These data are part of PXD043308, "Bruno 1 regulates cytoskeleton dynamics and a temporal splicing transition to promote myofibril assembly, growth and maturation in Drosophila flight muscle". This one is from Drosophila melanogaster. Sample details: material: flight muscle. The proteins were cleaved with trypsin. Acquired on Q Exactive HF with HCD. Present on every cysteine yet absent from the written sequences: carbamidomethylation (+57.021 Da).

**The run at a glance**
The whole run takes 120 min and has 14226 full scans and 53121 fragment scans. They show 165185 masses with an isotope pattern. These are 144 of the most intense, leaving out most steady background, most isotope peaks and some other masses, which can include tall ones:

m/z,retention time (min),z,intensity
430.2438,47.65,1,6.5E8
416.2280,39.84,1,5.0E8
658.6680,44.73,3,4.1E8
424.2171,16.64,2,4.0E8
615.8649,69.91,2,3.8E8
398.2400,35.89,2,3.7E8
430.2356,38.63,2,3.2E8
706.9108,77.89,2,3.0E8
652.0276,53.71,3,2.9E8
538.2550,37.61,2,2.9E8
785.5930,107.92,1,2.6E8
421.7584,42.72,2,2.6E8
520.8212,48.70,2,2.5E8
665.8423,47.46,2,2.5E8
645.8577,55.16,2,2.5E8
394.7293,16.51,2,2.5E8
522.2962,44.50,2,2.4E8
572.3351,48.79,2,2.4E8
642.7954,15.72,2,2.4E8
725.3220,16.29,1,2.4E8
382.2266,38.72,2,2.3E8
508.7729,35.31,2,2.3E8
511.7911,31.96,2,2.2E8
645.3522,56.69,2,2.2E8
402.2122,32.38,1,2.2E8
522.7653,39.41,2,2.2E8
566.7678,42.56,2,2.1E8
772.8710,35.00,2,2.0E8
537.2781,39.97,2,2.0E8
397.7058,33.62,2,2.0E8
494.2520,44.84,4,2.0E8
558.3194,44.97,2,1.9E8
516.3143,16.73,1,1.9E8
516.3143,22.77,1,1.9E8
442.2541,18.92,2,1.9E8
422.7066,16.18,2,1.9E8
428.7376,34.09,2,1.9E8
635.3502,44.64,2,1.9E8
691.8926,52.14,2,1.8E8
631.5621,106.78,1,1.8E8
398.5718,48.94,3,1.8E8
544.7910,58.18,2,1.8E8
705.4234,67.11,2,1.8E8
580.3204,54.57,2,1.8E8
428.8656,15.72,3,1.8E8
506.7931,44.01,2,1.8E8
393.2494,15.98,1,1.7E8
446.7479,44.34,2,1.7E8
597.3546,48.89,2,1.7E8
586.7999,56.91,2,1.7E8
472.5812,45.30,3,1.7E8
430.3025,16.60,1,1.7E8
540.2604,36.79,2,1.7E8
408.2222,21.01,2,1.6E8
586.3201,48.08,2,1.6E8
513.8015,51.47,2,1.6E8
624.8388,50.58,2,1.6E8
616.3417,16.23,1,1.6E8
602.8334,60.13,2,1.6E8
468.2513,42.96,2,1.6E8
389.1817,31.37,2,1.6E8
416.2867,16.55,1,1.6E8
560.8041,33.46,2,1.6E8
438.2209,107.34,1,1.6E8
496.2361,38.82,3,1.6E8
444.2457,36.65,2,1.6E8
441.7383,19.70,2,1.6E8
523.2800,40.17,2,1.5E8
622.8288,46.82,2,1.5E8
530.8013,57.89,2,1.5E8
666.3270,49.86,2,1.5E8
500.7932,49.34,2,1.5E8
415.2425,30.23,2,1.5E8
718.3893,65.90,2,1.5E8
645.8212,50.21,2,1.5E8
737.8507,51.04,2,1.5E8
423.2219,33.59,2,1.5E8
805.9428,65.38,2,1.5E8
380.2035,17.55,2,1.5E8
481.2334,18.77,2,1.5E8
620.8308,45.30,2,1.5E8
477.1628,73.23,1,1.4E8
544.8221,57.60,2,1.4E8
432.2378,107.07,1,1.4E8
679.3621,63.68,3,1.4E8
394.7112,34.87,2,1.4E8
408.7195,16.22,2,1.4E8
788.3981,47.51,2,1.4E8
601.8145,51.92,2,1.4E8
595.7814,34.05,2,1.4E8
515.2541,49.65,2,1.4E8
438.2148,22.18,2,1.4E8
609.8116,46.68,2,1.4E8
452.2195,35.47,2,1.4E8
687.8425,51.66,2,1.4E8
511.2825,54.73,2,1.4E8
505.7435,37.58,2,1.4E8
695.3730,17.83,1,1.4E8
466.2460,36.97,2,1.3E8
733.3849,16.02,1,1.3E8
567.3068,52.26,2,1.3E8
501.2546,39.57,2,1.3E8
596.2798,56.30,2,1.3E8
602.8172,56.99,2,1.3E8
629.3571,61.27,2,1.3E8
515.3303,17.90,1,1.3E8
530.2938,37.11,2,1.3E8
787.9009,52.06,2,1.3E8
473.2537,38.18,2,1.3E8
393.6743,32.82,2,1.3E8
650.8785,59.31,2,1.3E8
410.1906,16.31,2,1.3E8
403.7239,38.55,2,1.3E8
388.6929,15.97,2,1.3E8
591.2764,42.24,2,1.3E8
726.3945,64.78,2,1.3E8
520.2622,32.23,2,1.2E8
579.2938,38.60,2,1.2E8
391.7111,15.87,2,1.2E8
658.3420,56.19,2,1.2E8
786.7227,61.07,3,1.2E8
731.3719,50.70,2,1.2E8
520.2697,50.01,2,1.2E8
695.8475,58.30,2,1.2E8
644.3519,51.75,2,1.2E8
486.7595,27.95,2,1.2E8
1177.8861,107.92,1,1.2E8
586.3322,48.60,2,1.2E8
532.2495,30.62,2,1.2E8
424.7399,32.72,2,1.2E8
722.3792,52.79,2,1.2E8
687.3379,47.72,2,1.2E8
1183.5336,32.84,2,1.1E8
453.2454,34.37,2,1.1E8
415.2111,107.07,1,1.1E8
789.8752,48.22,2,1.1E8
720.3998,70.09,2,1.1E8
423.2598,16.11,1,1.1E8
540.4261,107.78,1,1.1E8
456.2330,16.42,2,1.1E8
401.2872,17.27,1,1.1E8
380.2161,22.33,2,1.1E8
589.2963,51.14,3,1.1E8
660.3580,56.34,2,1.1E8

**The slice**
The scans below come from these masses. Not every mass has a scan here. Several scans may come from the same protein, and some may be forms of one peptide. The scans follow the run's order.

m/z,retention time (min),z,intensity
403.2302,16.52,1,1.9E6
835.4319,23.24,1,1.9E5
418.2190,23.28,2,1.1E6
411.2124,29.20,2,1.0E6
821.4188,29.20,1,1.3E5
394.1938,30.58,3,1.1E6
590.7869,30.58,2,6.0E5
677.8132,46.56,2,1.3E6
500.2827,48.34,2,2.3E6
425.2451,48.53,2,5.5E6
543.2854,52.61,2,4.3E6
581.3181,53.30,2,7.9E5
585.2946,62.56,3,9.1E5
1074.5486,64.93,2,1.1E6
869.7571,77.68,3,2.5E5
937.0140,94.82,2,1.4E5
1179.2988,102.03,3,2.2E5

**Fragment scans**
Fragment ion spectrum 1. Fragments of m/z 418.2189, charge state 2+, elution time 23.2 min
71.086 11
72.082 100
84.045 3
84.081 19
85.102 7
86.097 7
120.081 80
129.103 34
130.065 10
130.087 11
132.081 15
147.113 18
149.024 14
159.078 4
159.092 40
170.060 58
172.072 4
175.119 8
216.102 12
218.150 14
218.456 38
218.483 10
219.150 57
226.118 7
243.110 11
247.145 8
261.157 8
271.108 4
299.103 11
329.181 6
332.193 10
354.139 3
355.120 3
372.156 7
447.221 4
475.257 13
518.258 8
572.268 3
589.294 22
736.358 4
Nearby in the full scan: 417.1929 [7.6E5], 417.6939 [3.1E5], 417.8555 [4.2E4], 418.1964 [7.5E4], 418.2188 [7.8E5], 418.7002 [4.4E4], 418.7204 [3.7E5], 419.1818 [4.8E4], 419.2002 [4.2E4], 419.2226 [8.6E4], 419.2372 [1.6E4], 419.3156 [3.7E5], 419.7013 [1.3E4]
Peak assignments: 147.113: y1, 218.150: y2, 475.257: y5, 589.294: y6, 736.358: y7, 247.145: b2, 129.103: y1-H2O, 130.087: y1-NH3, 329.181: y3-H2O, 572.268: y6-NH3, 219.150: a2, 172.072: internal-NG, 243.110: internal-NGA, 72.082: V immonium, 84.045: E-H2O immonium, 84.081: K-NH3 immonium, 120.081: F immonium
Assignment: VFNGAEAK [99%]
Protein: SD19268p (Dmel\CG8778, A1Z934)

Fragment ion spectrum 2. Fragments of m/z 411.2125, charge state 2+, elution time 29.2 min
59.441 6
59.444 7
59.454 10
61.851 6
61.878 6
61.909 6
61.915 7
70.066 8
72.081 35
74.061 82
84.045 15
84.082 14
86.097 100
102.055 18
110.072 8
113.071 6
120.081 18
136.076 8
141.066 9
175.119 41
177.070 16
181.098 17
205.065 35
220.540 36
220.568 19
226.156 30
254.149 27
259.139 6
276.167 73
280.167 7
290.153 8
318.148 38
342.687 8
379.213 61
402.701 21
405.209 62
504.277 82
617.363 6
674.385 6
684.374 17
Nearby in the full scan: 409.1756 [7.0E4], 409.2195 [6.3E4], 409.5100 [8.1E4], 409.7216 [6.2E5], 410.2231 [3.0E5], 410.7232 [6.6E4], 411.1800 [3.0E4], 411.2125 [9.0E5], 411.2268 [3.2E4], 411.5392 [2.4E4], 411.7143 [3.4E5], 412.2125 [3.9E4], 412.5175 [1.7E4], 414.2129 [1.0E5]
Peak assignments: 175.119: y1, 276.167: y2, 405.209: y3, 504.277: y4, 617.363: y5, 674.385: y6, 205.065: b2, 318.148: b3, 259.139: y2-NH3, 141.066: b2-CH4SO, 254.149: b3-CH4SO, 177.070: a2, 290.153: a3, 379.213: prec-CH4SO(2+), 402.701: prec-NH3(2+), 72.081: V immonium, 74.061: T immonium, 84.045: E-H2O immonium, 86.097: L/I immonium, 102.055: E immonium
Assignment: M[+15.9949]GLVETR [99%]
Protein: SD19268p (Dmel\CG8778, A1Z934)

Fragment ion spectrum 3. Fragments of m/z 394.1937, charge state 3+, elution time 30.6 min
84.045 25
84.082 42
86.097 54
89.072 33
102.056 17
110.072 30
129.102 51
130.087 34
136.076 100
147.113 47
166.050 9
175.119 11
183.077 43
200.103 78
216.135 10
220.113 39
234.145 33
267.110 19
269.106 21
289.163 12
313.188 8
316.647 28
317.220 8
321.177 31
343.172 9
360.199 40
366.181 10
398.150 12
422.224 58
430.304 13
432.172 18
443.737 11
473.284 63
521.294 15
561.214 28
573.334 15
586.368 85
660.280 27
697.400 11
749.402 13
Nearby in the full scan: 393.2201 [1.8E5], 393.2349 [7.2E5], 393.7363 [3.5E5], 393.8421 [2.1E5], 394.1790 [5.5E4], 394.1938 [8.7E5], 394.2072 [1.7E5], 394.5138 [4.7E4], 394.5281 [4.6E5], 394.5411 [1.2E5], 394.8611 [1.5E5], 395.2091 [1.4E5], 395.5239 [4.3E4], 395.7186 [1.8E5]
Peak assignments: 147.113: y1, 234.145: y2, 321.177: y3, 422.224: y4, 521.294: y5, 749.402: y7, 443.737: y8(2+), 432.172: b3, 561.214: b4, 660.280: b5, 129.102: y1-H2O, 130.087: y1-NH3, 216.135: y2-H2O, 398.150: internal-MHE, 84.045: E-H2O immonium, 84.082: K-NH3 immonium, 102.056: E immonium, 110.072: H immonium, 136.076: Y immonium
Assignment: YMHEVVTSSK [99%]
Protein: nucleoside diphosphate phosphatase (NTPase, M9PBV2)

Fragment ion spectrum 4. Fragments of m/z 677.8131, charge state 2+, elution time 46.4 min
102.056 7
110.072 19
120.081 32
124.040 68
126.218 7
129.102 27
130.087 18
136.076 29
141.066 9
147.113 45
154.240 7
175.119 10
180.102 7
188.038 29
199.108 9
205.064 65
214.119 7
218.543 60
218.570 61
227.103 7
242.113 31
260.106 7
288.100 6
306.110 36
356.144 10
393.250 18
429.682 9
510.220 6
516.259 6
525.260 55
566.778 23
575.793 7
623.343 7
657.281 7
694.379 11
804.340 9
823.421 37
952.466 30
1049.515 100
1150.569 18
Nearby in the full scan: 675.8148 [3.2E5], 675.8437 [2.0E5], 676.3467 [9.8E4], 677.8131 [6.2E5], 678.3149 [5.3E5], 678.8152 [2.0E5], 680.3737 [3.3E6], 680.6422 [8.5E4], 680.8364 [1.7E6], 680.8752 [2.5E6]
Peak assignments: 147.113: y1, 393.250: y3, 623.343: y5, 694.379: y6, 823.421: y7, 952.466: y8, 1049.515: y9, 525.260: y9(2+), 1150.569: y10, 575.793: y10(2+), 205.064: b2, 306.110: b3, 129.102: y1-H2O, 130.087: y1-NH3, 516.259: y9-H2O(2+), 566.778: y10-H2O(2+), 141.066: b2-CH4SO, 242.113: b3-CH4SO, 288.100: b3-H2O, 199.108: internal-TP, 227.103: internal-PE, 356.144: internal-PEE, 102.056: E immonium, 120.081: F immonium
Assignment: GM[+15.9949]TPEEATEFVK [99%]
Protein: SD19268p (Dmel\CG8778, A1Z934)

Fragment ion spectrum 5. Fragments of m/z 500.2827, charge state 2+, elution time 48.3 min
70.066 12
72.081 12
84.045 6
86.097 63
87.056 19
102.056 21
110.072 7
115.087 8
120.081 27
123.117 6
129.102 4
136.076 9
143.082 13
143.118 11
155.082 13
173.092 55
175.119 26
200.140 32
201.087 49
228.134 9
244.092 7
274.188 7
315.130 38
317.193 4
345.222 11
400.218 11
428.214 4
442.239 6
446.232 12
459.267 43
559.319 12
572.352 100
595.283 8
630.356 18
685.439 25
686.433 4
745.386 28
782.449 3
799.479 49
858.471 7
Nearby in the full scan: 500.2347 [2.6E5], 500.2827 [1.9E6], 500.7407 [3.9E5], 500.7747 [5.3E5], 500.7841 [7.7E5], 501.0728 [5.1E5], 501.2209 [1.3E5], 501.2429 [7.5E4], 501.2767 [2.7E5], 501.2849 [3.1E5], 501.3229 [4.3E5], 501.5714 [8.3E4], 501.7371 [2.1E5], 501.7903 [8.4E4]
Peak assignments: 175.119: y1, 274.188: y2, 345.222: y3, 459.267: y4, 572.352: y5, 685.439: y6, 799.479: y7, 201.087: b2, 315.130: b3, 428.214: b4, 442.239: y4-NH3, 782.449: y7-NH3, 173.092: a2, 400.218: a4, 200.140: internal-NI-CO, 228.134: internal-NI, 244.092: internal-EN, 72.081: V immonium, 84.045: E-H2O immonium, 86.097: L/I immonium, 87.056: N immonium, 102.056: E immonium
Assignment: AENILNAVR [99%]
Protein: nucleoside diphosphate phosphatase (NTPase, M9PBV2)

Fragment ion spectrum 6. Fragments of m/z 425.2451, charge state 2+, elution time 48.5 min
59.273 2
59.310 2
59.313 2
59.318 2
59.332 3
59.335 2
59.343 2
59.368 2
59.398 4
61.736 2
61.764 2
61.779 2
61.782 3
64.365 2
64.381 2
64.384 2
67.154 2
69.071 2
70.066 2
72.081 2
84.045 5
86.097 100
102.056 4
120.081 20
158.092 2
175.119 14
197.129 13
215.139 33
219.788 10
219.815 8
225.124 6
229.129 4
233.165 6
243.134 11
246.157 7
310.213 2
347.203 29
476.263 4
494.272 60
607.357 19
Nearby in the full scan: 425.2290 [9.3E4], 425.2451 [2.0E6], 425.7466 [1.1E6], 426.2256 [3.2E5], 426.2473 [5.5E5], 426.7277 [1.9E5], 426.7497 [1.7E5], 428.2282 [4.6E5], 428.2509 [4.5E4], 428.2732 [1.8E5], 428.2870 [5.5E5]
Peak assignments: 175.119: y1, 246.157: y2, 347.203: y3, 494.272: y4, 607.357: y5, 243.134: b2, 158.092: y1-NH3, 229.129: y2-NH3, 476.263: y4-H2O, 225.124: b2-H2O, 102.056: a1, 215.139: a2, 84.045: E-H2O immonium, 86.097: L/I immonium, 120.081: F immonium
Assignment: ELIFTAR [99%]
Protein: SD19268p (Dmel\CG8778, A1Z934)

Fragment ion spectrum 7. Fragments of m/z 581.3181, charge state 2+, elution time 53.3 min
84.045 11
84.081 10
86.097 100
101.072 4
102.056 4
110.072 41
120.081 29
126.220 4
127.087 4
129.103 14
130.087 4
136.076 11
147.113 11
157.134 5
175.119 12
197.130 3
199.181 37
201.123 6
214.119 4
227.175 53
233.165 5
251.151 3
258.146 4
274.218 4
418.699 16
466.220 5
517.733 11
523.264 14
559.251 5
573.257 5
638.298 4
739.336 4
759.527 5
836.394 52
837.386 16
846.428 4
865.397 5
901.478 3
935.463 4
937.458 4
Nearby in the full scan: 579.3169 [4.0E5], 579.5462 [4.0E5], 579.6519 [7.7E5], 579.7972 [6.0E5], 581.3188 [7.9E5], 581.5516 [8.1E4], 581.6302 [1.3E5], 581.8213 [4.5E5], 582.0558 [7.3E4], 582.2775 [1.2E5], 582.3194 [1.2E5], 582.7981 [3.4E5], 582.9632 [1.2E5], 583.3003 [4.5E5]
Peak assignments: 175.119: y1, 523.264: y4, 638.298: y5, 739.336: y6, 836.394: y7, 418.699: y7(2+), 935.463: y8, 227.175: b2, 199.181: a2, 197.130: internal-VP, 86.097: L/I immonium, 120.081: F immonium
Assignment: LLVPTDSFNR [99%]
Protein: Choline transporter-like 2 (Ctl2, Q9VAP3)

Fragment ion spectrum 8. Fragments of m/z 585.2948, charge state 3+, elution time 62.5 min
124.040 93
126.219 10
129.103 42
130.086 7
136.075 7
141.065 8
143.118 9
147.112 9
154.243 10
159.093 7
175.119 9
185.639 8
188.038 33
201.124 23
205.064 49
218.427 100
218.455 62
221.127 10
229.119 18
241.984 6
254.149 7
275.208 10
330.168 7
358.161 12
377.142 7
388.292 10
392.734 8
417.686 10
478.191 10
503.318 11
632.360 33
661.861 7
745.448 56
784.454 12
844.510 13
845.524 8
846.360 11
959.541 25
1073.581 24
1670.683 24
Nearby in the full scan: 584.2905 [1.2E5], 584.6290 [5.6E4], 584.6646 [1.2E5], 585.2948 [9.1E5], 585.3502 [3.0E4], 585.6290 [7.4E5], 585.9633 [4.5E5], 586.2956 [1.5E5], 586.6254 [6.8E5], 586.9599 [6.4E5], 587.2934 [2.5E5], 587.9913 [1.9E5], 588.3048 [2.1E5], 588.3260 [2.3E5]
Peak assignments: 147.112: y1, 275.208: y2, 388.292: y3, 503.318: y4, 632.360: y5, 745.448: y6, 844.510: y7, 959.541: y8, 1073.581: y9, 205.064: b2, 129.103: y1-H2O, 130.086: y1-NH3, 141.065: b2-CH4SO, 846.360: b8-CH4SO, 330.168: internal-VET, 358.161: internal-LED, 377.142: internal-FND, 478.191: internal-TFND
Assignment: GM[+15.9949]VETFNDVLEDIKK [99%]
Protein: SD19268p (Dmel\CG8778, A1Z934)

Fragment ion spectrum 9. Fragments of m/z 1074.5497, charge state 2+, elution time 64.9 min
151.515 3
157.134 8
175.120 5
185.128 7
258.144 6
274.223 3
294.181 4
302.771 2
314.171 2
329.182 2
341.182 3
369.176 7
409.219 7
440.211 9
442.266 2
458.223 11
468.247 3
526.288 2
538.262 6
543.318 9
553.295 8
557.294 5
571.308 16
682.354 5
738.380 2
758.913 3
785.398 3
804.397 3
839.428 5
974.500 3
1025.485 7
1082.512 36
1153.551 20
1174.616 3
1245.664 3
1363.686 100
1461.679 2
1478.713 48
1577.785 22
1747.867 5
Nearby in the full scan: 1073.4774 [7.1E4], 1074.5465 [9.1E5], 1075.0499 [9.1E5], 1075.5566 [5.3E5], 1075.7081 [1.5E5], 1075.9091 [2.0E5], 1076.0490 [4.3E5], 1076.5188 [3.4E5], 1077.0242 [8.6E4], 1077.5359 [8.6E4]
Peak assignments: 175.120: y1, 409.219: y3, 538.262: y4, 738.380: y6, 839.428: y7, 1025.485: y9, 1082.512: y10, 1153.551: y11, 1363.686: y13, 682.354: y13(2+), 1478.713: y14, 1577.785: y15, 1747.867: y17, 185.128: b2, 314.171: b3, 458.223: b5, 571.308: b6, 785.398: b8, 1461.679: y14-NH3, 440.211: b5-H2O, 553.295: b6-H2O, 157.134: a2
Assignment: AIESGLVDPLAGGETTVEAYR [99%]
Protein: nucleoside diphosphate phosphatase (NTPase, M9PBV2)
Probably mixed in: VASEDSGASTATVGLWIDAGSR/2 at m/z 1075.53, with 258.144: b3, 804.397: y7, 974.500: y9, 1174.616: y11, 1245.664: y12

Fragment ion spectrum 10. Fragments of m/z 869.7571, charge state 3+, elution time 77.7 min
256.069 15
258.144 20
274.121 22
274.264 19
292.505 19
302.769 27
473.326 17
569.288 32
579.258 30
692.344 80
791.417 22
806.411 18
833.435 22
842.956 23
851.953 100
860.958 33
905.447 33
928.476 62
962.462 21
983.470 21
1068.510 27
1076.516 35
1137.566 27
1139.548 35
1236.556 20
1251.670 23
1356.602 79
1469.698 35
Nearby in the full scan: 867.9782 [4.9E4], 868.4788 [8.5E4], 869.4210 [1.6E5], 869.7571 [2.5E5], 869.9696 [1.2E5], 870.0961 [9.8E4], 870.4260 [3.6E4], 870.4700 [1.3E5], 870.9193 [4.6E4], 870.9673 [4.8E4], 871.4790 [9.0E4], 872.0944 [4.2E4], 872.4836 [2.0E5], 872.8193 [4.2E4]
Peak assignments: 579.258: y5, 692.344: y6, 791.417: y7, 905.447: y8, 1068.510: y9, 1139.548: y10, 1356.602: y12, 1469.698: y13, 1137.566: b10, 569.288: b10(2+), 258.144: y2-H2O
Assignment: KIDGHEISWALGCAYNVLTSDEK at M+1 [90%]
Protein: nucleoside diphosphate phosphatase (NTPase, M9PBV2)

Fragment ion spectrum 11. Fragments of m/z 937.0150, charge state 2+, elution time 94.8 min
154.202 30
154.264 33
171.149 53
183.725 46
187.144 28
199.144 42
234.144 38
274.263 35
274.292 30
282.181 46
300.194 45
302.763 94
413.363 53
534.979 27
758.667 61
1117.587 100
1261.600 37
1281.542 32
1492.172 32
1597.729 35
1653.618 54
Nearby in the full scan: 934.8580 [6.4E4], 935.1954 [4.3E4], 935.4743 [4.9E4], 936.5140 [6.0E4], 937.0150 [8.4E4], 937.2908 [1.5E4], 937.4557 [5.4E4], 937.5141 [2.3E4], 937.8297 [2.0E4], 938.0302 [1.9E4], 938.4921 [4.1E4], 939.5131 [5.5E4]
Peak assignments: 234.144: y2, 1117.587: y9, 199.144: b2, 300.194: b3, 282.181: b3-H2O, 171.149: a2
Assignment: VVTLDQVTDFLFFLSK at M+1 [85%]
Protein: Choline transporter-like 2 (Ctl2, Q9VAP3)

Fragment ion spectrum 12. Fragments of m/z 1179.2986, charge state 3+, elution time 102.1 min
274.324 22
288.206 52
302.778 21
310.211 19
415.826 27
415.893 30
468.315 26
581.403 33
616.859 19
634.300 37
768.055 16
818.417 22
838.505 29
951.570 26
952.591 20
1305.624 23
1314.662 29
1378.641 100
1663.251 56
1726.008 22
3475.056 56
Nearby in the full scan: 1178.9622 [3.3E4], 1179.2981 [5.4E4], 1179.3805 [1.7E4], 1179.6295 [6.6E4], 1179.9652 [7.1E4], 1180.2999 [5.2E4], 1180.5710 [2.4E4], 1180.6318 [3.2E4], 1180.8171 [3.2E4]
Peak assignments: 288.206: y2, 634.300: y5, 818.417: y7, 1378.641: y13, 468.315: b5, 581.403: b6, 838.505: b8, 951.570: b9, 310.211: internal-PVI
Assignment: GLLIAIEQLPMPVIAAVDGAALGGGLEM[+15.9949]ALACDIR at M+1 [60%]
Protein: SD19268p (Dmel\CG8778, A1Z934), if the peptide is right

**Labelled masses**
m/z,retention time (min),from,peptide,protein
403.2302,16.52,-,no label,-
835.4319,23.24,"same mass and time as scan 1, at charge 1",VFNGAEAK,SD19268p (A1Z934)
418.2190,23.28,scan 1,VFNGAEAK,SD19268p (A1Z934)
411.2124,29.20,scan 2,M[+15.9949]GLVETR,SD19268p (A1Z934)
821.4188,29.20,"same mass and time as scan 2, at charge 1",M[+15.9949]GLVETR,SD19268p (A1Z934)
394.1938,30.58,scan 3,YMHEVVTSSK,NTPase
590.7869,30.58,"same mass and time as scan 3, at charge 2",YMHEVVTSSK,NTPase
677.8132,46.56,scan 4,GM[+15.9949]TPEEATEFVK,SD19268p (A1Z934)
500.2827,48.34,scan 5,AENILNAVR,NTPase
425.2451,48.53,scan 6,ELIFTAR,SD19268p (A1Z934)
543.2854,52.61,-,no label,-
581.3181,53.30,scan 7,LLVPTDSFNR,Ctl2
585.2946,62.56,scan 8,GM[+15.9949]VETFNDVLEDIKK,SD19268p (A1Z934)
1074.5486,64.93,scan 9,AIESGLVDPLAGGETTVEAYR,NTPase
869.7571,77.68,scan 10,KIDGHEISWALGCAYNVLTSDEK at M+1,NTPase
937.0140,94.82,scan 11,VVTLDQVTDFLFFLSK at M+1,Ctl2
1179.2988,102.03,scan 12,GLLIAIEQLPMPVIAAVDGAALGGGLEM[+15.9949]ALACDIR at M+1 (uncertain),"SD19268p (A1Z934), if the peptide is right"

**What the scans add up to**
- Scans 1, 2, 4, 6 and 8: 5 peptides of SD19268p (Dmel\CG8778, A1Z934). These scans cover residues 66-80, 108-119, 165-171 and 195-209 of its 299 residues. Scan 12 may belong here too.
- Scans 3, 5, 9 and 10: 4 peptides of nucleoside diphosphate phosphatase (NTPase, M9PBV2). These scans cover residues 234-242, 314-323, 433-453 and 498-520 of its 524 residues.
- Scans 7 and 11: 2 peptides of Choline transporter-like 2 (Ctl2, Q9VAP3). These scans cover residues 63-72 and 682-697 of its 796 residues.